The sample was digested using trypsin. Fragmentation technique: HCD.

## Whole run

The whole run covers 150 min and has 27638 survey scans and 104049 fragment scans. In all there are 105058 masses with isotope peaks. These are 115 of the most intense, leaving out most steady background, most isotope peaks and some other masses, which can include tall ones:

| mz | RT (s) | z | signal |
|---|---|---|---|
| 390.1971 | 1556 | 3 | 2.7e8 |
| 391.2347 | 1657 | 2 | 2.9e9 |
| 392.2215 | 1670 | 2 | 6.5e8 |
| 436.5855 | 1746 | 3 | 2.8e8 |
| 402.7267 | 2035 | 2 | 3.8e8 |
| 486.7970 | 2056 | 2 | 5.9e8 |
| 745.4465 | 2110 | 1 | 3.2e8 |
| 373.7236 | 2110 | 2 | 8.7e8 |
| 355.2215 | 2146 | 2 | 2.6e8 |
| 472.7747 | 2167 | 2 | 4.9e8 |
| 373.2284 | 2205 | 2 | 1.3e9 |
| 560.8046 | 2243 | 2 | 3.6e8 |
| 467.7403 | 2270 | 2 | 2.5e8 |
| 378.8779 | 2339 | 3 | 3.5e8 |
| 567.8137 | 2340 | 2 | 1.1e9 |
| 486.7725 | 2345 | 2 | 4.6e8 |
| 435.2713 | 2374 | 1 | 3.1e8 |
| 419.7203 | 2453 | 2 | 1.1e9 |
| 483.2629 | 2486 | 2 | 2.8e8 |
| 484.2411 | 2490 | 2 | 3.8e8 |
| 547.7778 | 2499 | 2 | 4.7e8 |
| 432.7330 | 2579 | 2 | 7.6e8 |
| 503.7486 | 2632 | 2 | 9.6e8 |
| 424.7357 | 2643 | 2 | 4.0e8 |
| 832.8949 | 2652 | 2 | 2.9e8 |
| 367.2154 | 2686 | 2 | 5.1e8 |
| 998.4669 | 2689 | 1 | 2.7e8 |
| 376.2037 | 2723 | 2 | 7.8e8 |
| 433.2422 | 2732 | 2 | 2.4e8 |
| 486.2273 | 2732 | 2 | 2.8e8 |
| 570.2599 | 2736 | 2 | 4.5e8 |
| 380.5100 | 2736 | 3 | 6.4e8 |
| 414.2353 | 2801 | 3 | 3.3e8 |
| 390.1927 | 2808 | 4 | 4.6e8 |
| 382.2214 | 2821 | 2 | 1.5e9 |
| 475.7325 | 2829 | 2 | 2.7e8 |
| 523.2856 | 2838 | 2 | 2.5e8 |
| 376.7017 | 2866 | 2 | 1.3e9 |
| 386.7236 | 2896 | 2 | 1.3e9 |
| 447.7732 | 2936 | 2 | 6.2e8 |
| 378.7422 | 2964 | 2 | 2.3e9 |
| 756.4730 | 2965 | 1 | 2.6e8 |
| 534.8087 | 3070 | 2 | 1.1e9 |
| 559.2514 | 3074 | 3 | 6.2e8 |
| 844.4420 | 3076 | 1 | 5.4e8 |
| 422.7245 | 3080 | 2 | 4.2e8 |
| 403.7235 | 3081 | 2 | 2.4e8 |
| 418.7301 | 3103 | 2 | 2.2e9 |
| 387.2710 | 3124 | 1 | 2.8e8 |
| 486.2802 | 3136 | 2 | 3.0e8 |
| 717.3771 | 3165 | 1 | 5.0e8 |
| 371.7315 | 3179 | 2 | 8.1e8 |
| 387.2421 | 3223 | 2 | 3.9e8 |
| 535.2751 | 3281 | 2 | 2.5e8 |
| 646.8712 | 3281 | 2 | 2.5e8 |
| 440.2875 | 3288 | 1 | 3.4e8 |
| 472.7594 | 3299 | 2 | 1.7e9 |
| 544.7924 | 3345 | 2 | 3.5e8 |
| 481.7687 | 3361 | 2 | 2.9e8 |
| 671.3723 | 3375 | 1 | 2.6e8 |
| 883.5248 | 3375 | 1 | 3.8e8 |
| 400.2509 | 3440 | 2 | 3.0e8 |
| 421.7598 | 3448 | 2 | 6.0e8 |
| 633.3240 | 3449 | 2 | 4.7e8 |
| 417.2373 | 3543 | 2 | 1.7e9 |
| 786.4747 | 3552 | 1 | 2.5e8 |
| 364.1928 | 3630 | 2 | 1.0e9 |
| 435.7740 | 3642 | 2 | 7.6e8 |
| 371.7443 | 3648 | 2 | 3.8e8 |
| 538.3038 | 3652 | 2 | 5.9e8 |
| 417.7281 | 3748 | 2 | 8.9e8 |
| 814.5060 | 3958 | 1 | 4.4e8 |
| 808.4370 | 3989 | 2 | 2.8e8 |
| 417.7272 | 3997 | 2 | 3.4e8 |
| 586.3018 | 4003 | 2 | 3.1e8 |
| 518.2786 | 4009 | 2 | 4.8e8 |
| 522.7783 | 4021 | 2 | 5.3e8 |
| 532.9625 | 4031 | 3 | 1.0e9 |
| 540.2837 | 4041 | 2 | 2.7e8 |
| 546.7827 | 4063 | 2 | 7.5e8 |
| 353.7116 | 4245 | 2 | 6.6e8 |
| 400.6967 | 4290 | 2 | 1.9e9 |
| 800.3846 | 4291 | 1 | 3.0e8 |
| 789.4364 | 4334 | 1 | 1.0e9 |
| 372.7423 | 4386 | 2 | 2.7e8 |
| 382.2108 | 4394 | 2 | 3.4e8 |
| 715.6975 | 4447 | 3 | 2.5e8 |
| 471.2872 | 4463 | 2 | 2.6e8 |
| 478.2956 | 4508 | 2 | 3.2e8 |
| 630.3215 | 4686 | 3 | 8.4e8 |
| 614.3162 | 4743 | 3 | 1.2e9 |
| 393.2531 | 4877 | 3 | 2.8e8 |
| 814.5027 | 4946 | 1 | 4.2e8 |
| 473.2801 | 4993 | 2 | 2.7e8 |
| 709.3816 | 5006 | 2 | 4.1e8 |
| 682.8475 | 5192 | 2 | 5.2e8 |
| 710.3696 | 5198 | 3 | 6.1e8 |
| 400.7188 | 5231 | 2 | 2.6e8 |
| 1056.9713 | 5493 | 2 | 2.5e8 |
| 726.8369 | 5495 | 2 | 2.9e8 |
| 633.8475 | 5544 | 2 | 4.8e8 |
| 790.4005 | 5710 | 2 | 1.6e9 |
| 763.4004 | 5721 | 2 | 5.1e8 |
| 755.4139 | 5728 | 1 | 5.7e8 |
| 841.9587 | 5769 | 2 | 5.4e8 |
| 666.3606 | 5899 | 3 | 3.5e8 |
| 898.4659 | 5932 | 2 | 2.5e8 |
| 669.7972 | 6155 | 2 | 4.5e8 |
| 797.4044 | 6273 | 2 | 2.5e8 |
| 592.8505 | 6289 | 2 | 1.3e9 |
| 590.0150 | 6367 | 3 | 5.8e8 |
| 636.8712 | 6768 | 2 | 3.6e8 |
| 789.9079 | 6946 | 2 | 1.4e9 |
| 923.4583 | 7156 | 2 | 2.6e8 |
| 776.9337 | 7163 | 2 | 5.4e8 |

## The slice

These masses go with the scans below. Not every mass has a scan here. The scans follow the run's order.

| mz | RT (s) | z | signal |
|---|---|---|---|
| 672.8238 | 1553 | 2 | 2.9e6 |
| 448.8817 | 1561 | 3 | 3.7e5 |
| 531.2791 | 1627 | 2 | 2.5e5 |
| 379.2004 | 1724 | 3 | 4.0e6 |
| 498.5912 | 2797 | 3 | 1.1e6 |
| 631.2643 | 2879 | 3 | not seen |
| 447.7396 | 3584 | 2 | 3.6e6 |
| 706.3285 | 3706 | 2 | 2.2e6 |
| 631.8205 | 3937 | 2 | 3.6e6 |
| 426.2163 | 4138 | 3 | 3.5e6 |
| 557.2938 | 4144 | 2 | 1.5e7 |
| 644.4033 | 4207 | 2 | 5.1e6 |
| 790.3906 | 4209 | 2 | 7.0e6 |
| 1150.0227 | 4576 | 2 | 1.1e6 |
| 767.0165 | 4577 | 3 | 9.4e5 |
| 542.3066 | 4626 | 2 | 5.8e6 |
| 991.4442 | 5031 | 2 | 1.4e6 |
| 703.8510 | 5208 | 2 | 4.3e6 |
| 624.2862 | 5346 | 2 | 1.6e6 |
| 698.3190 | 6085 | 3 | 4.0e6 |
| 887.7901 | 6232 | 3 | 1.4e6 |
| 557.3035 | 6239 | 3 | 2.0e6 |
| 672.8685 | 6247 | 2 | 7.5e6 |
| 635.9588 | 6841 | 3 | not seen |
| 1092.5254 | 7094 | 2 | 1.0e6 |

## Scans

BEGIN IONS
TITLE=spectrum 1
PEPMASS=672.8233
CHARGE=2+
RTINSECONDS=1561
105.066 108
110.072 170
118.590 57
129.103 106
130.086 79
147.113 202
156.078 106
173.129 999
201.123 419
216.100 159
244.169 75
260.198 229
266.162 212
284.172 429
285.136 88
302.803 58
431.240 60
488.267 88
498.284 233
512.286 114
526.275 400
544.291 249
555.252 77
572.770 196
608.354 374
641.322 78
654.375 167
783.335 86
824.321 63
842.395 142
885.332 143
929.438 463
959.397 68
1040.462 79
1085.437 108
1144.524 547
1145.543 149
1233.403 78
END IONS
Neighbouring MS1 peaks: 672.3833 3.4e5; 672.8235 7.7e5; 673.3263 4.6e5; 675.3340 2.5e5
Top candidate: SISQSNSEHDIK - high, 99%
Ion assignments:
y1: 147.11
y2: 260.20
y4: 512.29
y5: 641.32
y7: 842.40
y8: 929.44
y10: 1144.52
y10^2: 572.77
b2: 201.12
b10: 1085.44
y1-H2O: 129.10
y1-NH3: 130.09
y9-NH3: 1040.46
a2: 173.13
internal SQ: 216.10
immonium H: 110.07

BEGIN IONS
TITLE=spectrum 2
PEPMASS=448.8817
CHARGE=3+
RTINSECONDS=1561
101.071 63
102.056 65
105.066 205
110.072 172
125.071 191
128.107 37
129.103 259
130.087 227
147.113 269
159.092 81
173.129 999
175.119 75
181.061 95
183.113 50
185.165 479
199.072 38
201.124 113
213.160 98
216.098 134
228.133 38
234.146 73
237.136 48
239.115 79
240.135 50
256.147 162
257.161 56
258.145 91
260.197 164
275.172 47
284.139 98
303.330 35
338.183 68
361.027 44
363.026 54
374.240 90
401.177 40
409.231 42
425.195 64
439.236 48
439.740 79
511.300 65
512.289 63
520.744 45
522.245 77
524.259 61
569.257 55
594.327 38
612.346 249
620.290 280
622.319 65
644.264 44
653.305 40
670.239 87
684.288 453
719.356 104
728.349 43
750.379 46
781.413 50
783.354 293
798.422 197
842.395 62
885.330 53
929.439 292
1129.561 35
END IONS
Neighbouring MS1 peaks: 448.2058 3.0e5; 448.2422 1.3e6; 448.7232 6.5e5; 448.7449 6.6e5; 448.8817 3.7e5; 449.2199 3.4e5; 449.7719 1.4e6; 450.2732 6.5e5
The same neutral mass as scan 1, at another charge and at about the same time. Recurring here: that scan's b2, y1, y2, y4, y7 and y8.
Top candidate: SISQSNSEHDIK - fairly high, 90%
Ion assignments:
y1: 147.11
y2: 260.20
y4: 512.29
y6: 728.35
y7: 842.40
y8: 929.44
b2: 201.12
y1-H2O: 129.10
y1-NH3: 130.09
y9-NH3^2: 520.74
y11-H2O^2: 620.29
b2-H2O: 183.11
a2: 173.13
immonium Q: 101.07
immonium E: 102.06
immonium H: 110.07

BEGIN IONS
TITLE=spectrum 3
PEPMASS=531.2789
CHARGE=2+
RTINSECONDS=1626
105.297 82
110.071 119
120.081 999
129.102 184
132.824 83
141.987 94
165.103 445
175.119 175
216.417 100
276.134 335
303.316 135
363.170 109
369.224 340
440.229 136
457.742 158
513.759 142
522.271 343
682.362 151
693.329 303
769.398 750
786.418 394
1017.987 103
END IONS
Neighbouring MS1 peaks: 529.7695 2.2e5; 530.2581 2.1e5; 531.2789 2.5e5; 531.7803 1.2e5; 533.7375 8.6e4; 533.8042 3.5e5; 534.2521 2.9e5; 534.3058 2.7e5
Top candidate: FQSSSRPPR - high, 99%
Ion assignments:
y1: 175.12
y3: 369.22
y7: 786.42
y8^2: 457.74
b2: 276.13
b3: 363.17
b6: 693.33
y6-NH3: 682.36
y7-NH3: 769.40
precursor-H2O^2: 522.27
immonium F: 120.08

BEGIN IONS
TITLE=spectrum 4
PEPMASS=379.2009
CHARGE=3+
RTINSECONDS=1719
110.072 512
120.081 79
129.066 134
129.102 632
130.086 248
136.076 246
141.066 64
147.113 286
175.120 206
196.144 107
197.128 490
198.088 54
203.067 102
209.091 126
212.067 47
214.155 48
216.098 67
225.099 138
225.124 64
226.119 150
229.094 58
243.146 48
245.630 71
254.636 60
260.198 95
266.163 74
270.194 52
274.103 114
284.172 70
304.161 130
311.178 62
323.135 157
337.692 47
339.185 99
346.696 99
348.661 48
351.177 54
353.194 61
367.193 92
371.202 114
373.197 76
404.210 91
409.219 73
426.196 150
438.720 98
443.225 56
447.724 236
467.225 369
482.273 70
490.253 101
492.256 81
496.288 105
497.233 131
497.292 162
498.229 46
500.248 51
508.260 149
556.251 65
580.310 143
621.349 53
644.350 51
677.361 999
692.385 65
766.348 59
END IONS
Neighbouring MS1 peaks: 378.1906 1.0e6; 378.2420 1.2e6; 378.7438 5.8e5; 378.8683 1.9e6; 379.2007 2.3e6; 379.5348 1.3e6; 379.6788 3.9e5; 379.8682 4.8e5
Top candidate: QLSDALHSHK - high, 99%
Ion assignments:
y1: 147.11
y2: 284.17
y3: 371.20
y4: 508.26
y4^2: 254.64
y5: 621.35
y5^2: 311.18
y6: 692.39
y6^2: 346.70
y7^2: 404.21
y8^2: 447.72
y1-H2O: 129.10
y1-NH3: 130.09
y2-H2O: 266.16
y3-H2O: 353.19
y4-H2O: 490.25
y4-H2O^2: 245.63
y6-H2O^2: 337.69
y8-H2O^2: 438.72
b2-NH3: 225.12
b4-H2O: 426.20
b5-H2O: 497.23
a2: 214.16
precursor-H2O^3: 373.20
internal SDA: 274.10
internal ALHS: 409.22
immonium H: 110.07

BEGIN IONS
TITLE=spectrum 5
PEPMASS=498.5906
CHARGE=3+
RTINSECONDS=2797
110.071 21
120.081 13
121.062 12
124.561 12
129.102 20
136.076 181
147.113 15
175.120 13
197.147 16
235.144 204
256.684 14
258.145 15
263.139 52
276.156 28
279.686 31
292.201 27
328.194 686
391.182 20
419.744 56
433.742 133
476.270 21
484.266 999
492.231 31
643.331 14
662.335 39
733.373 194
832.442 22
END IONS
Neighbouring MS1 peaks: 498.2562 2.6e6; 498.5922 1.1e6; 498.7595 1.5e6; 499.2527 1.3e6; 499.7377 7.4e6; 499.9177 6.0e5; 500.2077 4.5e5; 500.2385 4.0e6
Top candidate: LSGAHIGNTPSFHR - low, 60%; alternatively other - low, 40%
Ion assignments:
y1: 175.12
y5: 643.33
b3: 258.15
b8-NH3: 733.37
immonium H: 110.07
immonium F: 120.08

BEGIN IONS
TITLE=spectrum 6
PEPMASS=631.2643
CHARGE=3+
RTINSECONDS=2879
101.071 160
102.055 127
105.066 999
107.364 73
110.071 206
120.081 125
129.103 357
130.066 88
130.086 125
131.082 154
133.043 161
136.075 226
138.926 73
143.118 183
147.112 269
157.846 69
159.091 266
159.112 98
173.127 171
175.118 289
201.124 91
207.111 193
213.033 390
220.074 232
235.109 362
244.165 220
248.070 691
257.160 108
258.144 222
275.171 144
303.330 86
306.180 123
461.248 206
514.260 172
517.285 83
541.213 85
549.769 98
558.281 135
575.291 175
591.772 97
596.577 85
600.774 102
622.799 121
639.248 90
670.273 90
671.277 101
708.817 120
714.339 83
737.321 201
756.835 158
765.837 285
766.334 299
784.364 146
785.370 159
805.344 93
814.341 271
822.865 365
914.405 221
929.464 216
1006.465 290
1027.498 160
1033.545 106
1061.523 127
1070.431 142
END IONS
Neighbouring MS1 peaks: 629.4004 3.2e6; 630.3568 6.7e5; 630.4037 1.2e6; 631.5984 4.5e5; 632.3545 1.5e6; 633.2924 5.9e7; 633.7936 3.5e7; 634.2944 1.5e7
Top candidate: SC(cam)NGGTDGHTC(cam)GLNWQK - high, 99%
Ion assignments:
y1: 147.11
y2: 275.17
y3: 461.25
y4: 575.29
y8: 1006.47
y10^2: 600.77
y12^2: 708.82
y13^2: 737.32
y14^2: 765.84
y15^2: 822.87
b2: 248.07
y1-H2O: 129.10
y1-NH3: 130.09
y2-H2O: 257.16
y2-NH3: 258.14
y10-H2O^2: 591.77
y14-H2O^2: 756.84
y15-NH3^2: 814.34
a2: 220.07
immonium Q: 101.07
immonium H: 110.07
immonium C(cam): 133.04
immonium W: 159.09
y14^2 iso1: 766.33

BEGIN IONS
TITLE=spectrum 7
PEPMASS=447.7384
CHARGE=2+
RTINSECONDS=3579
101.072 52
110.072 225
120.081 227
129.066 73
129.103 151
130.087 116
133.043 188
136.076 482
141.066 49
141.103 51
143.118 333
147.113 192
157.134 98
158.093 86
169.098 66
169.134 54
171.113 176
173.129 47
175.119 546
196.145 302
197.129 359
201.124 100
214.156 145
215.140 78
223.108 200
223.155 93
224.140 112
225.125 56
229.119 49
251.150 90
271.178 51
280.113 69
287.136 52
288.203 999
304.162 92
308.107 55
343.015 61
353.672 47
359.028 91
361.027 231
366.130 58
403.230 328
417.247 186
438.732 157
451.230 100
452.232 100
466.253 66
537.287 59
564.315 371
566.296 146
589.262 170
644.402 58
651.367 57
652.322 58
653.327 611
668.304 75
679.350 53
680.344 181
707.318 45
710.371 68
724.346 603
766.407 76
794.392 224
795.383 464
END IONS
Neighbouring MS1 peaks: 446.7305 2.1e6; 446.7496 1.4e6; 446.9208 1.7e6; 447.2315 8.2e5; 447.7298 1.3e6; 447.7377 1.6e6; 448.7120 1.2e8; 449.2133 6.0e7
Top candidate: QLSYDLR - high, 99%
Ion assignments:
y1: 175.12
y2: 288.20
y3: 403.23
y4: 566.30
y5: 653.33
y6: 766.41
y1-NH3: 158.09
y2-NH3: 271.18
b2-H2O: 224.14
b2-NH3: 225.13
b5-H2O: 589.26
a1: 101.07
a2: 214.16
precursor-H2O^2: 438.73
internal SYD: 366.13
immonium Y: 136.08

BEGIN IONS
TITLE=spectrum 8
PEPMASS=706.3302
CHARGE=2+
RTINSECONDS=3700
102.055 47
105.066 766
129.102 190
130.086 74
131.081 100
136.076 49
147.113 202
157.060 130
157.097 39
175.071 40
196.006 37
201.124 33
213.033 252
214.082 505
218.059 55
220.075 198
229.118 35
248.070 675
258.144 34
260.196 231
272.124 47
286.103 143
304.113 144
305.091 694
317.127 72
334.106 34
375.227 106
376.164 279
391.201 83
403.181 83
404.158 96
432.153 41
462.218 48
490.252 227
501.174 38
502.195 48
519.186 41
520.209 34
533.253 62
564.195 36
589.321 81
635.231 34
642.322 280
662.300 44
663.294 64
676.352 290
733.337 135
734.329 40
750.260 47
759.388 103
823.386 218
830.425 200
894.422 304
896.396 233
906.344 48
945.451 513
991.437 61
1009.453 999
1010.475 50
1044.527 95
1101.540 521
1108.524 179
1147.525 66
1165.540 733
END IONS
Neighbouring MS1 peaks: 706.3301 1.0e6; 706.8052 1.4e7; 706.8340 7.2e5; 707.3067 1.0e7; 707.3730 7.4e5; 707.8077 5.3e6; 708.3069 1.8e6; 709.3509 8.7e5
Top candidate: SSEVLYAEAADEK - fairly high, 90%
Ion assignments:
y1: 147.11
y4: 462.22
y5: 533.25
y6: 662.30
y7: 733.34
y8: 896.40
b2: 175.07
b3: 304.11
b4: 403.18
y1-H2O: 129.10
y1-NH3: 130.09
y2-H2O: 258.14
b2-H2O: 157.06
b3-H2O: 286.10
immonium E: 102.06
immonium Y: 136.08

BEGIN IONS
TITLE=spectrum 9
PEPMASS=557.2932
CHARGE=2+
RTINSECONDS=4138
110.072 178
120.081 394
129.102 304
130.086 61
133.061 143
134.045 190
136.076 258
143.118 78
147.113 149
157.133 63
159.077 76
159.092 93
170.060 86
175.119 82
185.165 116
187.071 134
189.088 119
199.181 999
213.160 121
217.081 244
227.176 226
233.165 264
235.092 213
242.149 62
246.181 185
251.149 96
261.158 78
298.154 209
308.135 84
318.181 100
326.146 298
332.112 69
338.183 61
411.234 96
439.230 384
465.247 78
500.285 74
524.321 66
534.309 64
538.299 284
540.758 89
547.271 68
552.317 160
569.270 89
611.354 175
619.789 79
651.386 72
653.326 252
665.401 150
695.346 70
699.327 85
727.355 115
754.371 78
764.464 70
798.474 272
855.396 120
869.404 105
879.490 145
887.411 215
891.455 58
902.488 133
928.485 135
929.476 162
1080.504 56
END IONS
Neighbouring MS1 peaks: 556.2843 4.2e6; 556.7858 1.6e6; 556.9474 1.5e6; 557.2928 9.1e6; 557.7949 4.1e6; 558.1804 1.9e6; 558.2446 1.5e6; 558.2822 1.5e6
Top candidate: LITSHLVDTD - high, 99%
Ion assignments:
y1: 134.05
y2: 235.09
y6: 699.33
y8: 887.41
b2: 227.18
b5: 552.32
b6: 665.40
b7: 764.46
b8: 879.49
y2-H2O: 217.08
y3-H2O: 332.11
y8-H2O: 869.40
b5-H2O: 534.31
a2: 199.18
a5: 524.32
internal TSH-H2O: 308.14
internal TSH: 326.15
internal SHL: 338.18
internal ITSH: 439.23
internal HLVD: 465.25
immonium H: 110.07

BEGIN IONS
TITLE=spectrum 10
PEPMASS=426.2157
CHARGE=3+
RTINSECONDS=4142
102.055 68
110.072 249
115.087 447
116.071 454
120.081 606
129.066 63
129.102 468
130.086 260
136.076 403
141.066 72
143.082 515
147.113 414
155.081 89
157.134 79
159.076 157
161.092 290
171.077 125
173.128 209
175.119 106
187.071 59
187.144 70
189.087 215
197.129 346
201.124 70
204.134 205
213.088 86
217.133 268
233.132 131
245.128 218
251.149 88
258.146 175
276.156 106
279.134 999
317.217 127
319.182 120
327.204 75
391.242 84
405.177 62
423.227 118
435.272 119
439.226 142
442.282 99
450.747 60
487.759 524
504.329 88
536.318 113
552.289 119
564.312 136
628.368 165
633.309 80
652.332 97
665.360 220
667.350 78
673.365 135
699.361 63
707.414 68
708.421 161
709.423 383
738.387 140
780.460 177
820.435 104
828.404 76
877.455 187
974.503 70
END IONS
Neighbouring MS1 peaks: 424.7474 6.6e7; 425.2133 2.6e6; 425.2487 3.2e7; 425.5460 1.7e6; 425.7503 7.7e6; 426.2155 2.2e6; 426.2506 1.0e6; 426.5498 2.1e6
Top candidate: STNPGFHLFEK - high, 99%
Ion assignments:
y1: 147.11
y2: 276.16
y3: 423.23
y4: 536.32
y5: 673.37
y6: 820.44
y7: 877.46
y7^2: 439.23
y8: 974.50
y8^2: 487.76
b2: 189.09
y1-H2O: 129.10
y1-NH3: 130.09
y2-H2O: 258.15
b2-H2O: 171.08
a2: 161.09
internal PGFHL: 552.29
internal PGFHLF: 699.36
immonium E: 102.06
immonium H: 110.07
immonium F: 120.08

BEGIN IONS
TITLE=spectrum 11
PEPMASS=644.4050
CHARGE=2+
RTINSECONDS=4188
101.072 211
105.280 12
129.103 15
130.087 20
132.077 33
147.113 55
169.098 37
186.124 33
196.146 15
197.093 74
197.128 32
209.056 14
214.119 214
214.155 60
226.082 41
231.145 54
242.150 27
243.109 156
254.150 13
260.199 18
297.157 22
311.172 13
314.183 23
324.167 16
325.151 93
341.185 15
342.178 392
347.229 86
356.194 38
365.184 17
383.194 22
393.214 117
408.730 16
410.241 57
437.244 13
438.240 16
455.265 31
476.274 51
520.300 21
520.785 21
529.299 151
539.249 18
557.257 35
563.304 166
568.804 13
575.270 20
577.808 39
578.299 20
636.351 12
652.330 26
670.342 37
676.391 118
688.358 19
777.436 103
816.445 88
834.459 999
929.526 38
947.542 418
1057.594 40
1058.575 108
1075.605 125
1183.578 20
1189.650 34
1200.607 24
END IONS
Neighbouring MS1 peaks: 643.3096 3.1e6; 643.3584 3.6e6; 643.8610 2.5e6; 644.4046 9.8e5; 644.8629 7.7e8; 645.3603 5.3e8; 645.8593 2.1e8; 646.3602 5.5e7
Top candidate: no reliable match

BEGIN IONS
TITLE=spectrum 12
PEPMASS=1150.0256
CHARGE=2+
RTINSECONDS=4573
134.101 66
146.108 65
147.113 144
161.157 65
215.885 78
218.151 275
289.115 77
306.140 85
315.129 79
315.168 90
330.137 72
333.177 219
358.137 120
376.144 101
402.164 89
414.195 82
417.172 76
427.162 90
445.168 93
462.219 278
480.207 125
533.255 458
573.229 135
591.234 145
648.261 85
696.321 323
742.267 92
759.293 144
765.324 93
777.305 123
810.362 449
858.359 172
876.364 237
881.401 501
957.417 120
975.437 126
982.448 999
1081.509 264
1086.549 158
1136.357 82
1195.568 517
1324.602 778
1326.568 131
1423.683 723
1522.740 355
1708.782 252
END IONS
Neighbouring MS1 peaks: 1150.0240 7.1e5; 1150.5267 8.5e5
Top candidate: SSGGSSQGEVVENVTANYAEDAK - high, 99%
Ion assignments:
y1: 147.11
y2: 218.15
y3: 333.18
y4: 462.22
y5: 533.26
y6: 696.32
y7: 810.36
y8: 881.40
y9: 982.45
y10: 1081.51
y11: 1195.57
y12: 1324.60
y13: 1423.68
y14: 1522.74
y16: 1708.78
b4: 289.12
b5: 376.14
b7: 591.23
b8: 648.26
b9: 777.31
b10: 876.36
b11: 975.44
y3-H2O: 315.17
b5-H2O: 358.14
b6-H2O: 445.17
b7-H2O: 573.23
b9-H2O: 759.29
b10-H2O: 858.36
b11-H2O: 957.42
internal QGE: 315.13
internal SQGE: 402.16
internal QGEV: 414.20

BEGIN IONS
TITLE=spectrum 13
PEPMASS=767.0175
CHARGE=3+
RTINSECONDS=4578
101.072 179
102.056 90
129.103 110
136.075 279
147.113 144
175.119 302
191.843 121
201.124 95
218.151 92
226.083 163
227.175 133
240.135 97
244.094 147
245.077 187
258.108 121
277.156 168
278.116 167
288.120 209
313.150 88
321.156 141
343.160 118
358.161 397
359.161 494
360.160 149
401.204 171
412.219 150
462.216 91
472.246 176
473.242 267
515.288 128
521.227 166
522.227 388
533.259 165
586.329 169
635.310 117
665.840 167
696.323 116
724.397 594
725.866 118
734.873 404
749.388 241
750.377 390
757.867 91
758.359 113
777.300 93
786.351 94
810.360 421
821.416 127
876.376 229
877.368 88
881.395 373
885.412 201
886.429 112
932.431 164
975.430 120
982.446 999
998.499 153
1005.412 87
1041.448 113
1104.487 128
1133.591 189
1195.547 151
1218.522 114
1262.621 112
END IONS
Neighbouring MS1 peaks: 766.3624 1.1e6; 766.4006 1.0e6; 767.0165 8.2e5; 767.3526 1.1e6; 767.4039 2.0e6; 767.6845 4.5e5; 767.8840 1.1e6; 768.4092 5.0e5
Same neutral mass as scan 12, in a different charge state and at about the same time. The peaks in common include that scan's y2, y4, y5, y6, y7, y8, y9 and y11.
Top candidate: SSGGSSQGEVVENVTANYAEDAK - high, 99%
Ion assignments:
y1: 147.11
y2: 218.15
y4: 462.22
y5: 533.26
y6: 696.32
y7: 810.36
y8: 881.40
y9: 982.45
y11: 1195.55
b9: 777.30
b10: 876.38
b11: 975.43
b12: 1104.49
b13: 1218.52
y1-H2O: 129.10
y2-NH3: 201.12
internal VEN: 343.16
immonium Q: 101.07
immonium E: 102.06
immonium Y: 136.08

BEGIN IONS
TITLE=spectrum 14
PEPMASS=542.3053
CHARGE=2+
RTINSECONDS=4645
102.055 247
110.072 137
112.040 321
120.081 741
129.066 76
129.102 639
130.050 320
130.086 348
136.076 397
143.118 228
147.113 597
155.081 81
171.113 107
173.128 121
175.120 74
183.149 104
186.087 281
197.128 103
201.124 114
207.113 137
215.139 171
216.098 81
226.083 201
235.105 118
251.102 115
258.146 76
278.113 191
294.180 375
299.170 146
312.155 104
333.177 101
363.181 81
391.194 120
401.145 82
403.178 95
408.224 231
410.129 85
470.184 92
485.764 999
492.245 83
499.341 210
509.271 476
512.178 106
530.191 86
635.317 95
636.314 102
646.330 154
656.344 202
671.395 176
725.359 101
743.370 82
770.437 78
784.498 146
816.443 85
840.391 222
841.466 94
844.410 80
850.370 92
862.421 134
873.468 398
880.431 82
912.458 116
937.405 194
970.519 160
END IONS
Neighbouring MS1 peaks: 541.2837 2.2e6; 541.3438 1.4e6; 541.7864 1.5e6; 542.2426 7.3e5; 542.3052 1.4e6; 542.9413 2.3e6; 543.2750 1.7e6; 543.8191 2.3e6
Top candidate: IPGAEDLLQK - fairly high, 90%
Ion assignments:
y1: 147.11
y7: 816.44
y8: 873.47
y9: 970.52
y9^2: 485.76
y1-H2O: 129.10
y1-NH3: 130.09
y2-NH3: 258.15
a2: 183.15
internal PGAED: 470.18
immonium E: 102.06

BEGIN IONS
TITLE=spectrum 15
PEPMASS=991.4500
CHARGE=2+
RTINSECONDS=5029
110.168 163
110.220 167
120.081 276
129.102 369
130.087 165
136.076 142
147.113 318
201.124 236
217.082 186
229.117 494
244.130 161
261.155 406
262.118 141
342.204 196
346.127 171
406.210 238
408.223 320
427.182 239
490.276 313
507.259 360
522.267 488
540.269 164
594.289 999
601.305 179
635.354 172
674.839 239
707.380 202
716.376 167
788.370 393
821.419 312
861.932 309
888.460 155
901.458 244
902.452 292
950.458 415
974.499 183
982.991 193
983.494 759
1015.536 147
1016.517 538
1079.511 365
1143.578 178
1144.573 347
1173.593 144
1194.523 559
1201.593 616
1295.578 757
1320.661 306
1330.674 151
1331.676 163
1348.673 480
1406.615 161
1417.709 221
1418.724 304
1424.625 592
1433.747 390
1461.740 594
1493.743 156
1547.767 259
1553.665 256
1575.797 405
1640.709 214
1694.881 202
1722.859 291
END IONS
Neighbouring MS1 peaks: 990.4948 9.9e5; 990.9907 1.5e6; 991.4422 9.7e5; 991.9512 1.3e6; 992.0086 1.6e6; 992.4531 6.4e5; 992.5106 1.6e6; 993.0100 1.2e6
Top candidate: no peptide assigned

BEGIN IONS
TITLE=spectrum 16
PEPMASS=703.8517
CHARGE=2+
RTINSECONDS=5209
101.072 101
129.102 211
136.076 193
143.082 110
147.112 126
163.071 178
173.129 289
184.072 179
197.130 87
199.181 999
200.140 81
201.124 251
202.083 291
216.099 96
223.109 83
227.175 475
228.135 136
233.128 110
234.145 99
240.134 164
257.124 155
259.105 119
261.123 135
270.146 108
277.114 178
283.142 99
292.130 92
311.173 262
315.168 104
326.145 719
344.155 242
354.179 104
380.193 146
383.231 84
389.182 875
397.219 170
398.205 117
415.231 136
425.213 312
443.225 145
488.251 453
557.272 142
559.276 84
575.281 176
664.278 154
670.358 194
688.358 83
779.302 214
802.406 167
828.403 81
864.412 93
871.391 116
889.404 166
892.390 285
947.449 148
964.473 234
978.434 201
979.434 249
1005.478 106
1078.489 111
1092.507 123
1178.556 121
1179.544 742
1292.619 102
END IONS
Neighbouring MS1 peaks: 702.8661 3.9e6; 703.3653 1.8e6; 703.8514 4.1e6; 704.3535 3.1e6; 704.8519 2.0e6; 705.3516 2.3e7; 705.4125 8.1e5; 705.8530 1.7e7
Top candidate: ILSSLLDADEDSK as its M+1 isotope - fairly high, 90%
Ion assignments:
y1: 147.11
y2: 234.15
y6: 664.28
y7: 779.30
y8: 892.39
y9: 1005.48
y10: 1092.51
y11: 1179.54
y12: 1292.62
b2: 227.18
y1-H2O: 129.10
b4-H2O: 383.23
a2: 199.18

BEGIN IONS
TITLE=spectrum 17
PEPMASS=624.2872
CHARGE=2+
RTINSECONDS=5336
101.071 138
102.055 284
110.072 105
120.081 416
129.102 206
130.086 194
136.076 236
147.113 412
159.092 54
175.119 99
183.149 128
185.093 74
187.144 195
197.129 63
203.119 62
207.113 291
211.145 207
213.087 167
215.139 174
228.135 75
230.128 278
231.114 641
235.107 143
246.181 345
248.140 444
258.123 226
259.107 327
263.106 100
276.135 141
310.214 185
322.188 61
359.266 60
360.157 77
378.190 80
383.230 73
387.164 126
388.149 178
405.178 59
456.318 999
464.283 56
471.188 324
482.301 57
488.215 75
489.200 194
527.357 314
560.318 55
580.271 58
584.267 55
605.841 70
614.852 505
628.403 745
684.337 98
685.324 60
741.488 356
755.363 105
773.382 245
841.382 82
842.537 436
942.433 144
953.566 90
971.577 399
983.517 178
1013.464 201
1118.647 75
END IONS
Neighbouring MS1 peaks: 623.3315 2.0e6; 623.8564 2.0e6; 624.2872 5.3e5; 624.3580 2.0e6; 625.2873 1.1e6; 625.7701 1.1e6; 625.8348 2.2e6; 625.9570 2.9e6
Top candidate: SFATNFEEFR - fairly high, 85%; alternatively other - very low, 15%
Ion assignments:
y1: 175.12
y2: 322.19
y4: 580.27
y6: 841.38
y7: 942.43
y8: 1013.46
b2: 235.11
a2: 207.11
immonium E: 102.06
immonium F: 120.08

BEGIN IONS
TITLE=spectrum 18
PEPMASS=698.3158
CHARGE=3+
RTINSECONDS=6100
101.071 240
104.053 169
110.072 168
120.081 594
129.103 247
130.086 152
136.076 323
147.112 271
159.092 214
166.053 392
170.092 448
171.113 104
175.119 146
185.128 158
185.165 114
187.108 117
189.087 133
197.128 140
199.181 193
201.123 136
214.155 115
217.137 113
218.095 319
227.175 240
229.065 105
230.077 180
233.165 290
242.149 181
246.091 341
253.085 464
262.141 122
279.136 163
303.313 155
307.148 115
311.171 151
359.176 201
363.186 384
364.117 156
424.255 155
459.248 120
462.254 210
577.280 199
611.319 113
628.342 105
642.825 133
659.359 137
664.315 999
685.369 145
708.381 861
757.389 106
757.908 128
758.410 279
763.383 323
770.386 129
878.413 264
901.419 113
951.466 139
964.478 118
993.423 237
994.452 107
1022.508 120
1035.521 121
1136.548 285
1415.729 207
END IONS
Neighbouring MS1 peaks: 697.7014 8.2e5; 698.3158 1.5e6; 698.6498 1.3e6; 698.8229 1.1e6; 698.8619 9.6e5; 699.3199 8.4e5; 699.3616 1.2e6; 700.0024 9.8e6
Top candidate: QLSLWGADNDDDVSDVTDK - high, 99%
Ion assignments:
y1: 147.11
y2: 262.14
y3: 363.19
y4: 462.25
y5: 577.28
y6: 664.32
y7: 763.38
y8: 878.41
y9: 993.42
b2: 242.15
b5: 628.34
b6: 685.37
y1-H2O: 129.10
y1-NH3: 130.09
b3-H2O: 311.17
b4-H2O: 424.26
b5-NH3: 611.32
a1: 101.07
a2: 214.16
immonium W: 159.09

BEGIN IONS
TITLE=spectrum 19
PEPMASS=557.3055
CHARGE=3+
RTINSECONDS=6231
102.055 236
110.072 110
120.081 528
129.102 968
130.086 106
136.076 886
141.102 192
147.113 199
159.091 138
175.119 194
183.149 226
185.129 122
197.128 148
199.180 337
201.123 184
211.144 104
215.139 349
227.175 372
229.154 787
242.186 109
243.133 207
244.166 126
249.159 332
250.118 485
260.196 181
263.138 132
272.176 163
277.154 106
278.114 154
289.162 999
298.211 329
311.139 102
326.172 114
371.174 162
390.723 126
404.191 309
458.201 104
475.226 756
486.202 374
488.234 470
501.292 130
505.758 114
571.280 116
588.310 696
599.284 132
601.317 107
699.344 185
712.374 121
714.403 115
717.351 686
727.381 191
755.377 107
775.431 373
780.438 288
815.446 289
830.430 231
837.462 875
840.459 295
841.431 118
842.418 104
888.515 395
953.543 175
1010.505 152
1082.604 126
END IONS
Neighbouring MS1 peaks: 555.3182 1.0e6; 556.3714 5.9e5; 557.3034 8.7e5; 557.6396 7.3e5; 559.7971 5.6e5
Top candidate: IKPLC(cam)DLLEIADNR - high, 99%
Ion assignments:
y1: 175.12
y2: 289.16
y3: 404.19
y4: 475.23
y5: 588.31
y6: 717.35
y7: 830.43
b2: 242.19
b6: 727.38
b7: 840.46
b8: 953.54
y4-NH3: 458.20
y5-NH3: 571.28
y6-H2O: 699.34
internal PLC(cam): 371.17
internal PLC(cam)D: 486.20
internal PLC(cam)DL: 599.28
internal PLC(cam)DLL: 712.37
immonium E: 102.06

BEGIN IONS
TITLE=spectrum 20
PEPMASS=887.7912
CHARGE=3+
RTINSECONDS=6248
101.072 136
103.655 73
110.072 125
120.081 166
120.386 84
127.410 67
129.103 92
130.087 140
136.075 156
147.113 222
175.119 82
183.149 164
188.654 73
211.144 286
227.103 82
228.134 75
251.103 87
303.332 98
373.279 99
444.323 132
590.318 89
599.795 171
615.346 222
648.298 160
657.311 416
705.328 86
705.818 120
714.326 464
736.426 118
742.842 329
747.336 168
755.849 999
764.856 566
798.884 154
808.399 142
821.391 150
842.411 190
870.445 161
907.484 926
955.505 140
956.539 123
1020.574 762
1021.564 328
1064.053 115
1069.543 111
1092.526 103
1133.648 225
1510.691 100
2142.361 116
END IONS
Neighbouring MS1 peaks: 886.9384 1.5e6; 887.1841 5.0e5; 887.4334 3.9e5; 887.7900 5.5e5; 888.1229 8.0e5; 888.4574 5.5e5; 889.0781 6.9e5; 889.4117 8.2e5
Top candidate: no peptide assigned

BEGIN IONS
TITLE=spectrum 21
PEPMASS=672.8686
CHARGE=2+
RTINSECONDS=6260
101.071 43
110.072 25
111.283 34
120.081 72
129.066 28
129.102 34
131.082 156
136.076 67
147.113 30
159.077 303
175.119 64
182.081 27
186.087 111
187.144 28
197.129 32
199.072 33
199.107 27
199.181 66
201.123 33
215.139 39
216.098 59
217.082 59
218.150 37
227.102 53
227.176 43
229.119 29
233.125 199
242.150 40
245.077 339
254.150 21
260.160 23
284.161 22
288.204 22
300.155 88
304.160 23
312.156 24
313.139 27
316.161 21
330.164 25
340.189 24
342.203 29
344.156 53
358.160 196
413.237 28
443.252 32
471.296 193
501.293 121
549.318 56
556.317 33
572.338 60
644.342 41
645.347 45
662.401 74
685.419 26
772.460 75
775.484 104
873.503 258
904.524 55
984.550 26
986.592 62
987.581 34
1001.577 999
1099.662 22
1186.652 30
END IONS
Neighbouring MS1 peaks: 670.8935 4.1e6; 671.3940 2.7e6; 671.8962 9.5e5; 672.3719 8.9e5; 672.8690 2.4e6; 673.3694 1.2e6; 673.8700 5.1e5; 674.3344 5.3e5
Top candidate: SAGQPELLNFIR - high, 99%
Ion assignments:
y1: 175.12
y2: 288.20
y4: 549.32
y5: 662.40
y6: 775.48
y7: 904.52
y8: 1001.58
y8^2: 501.29
y10: 1186.65
b2: 159.08
b3: 216.10
b4: 344.16
y8-NH3: 984.55
y9-H2O^2: 556.32
a2: 131.08
a4: 316.16
internal AG: 129.07
internal GQ: 186.09
internal PE-CO: 199.11
internal LL-CO: 199.18
internal PE: 227.10
internal LL: 227.18
internal PEL: 340.19
immonium Q: 101.07
immonium F: 120.08

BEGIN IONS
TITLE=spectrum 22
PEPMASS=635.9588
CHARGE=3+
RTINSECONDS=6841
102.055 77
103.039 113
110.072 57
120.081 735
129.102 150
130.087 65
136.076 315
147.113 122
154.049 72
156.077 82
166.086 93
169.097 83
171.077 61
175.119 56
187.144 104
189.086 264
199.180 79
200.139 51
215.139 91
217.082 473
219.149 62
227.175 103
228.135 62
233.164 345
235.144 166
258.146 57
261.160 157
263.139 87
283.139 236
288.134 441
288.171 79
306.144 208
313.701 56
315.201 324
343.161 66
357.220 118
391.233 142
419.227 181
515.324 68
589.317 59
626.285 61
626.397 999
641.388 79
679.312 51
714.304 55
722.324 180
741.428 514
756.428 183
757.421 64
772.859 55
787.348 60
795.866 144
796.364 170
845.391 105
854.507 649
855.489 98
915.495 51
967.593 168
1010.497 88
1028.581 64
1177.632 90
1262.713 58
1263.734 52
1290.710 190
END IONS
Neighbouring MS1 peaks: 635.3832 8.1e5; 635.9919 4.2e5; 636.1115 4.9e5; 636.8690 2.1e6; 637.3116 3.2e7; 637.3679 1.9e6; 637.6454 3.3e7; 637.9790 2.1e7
Top candidate: unidentified

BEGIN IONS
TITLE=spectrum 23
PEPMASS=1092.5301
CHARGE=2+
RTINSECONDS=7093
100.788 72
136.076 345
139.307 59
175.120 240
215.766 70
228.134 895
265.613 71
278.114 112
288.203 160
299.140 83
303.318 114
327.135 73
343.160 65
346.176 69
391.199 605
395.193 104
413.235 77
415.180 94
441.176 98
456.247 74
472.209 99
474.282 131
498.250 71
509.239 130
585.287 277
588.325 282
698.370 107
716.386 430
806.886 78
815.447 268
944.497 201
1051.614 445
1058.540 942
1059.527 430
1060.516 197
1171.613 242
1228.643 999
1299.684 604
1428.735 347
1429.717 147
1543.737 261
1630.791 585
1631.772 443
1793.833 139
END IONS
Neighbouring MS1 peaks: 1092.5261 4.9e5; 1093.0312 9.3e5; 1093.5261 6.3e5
Top candidate: LNYYSDEAGINEVQNWLR - fairly high, 90%
Ion assignments:
y1: 175.12
y2: 288.20
y3: 474.28
y4: 588.33
y5: 716.39
y6: 815.45
y7: 944.50
y8: 1058.54
y9: 1171.61
y10: 1228.64
y11: 1299.68
y12: 1428.74
y13: 1543.74
y14: 1630.79
y15: 1793.83
b2: 228.13
b3: 391.20
y14-H2O^2: 806.89
internal NY: 278.11
internal YY-CO: 299.14
internal YY: 327.14
internal NEV: 343.16
internal NYY: 441.18
internal INEV: 456.25
immonium Y: 136.08

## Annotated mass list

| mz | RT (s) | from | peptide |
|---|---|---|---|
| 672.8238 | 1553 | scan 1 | SISQSNSEHDIK |
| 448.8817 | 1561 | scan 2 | SISQSNSEHDIK |
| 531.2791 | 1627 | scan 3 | FQSSSRPPR |
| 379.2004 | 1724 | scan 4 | QLSDALHSHK |
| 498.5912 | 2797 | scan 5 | LSGAHIGNTPSFHR (uncertain) |
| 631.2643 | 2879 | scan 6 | SC(cam)NGGTDGHTC(cam)GLNWQK |
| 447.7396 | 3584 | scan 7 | QLSYDLR |
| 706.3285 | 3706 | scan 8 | SSEVLYAEAADEK |
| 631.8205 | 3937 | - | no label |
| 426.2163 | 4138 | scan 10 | STNPGFHLFEK |
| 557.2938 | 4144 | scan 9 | LITSHLVDTD |
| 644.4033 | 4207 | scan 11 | no label |
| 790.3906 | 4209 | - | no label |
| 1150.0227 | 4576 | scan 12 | SSGGSSQGEVVENVTANYAEDAK |
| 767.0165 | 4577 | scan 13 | SSGGSSQGEVVENVTANYAEDAK |
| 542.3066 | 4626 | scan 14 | IPGAEDLLQK |
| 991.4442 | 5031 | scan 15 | no label |
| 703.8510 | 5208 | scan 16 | ILSSLLDADEDSK as its M+1 isotope |
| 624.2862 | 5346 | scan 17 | SFATNFEEFR |
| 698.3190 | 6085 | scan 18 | QLSLWGADNDDDVSDVTDK |
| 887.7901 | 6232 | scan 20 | no label |
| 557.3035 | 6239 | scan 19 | IKPLC(cam)DLLEIADNR |
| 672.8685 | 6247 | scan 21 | SAGQPELLNFIR |
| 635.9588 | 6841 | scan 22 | no label |
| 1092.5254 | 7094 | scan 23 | LNYYSDEAGINEVQNWLR |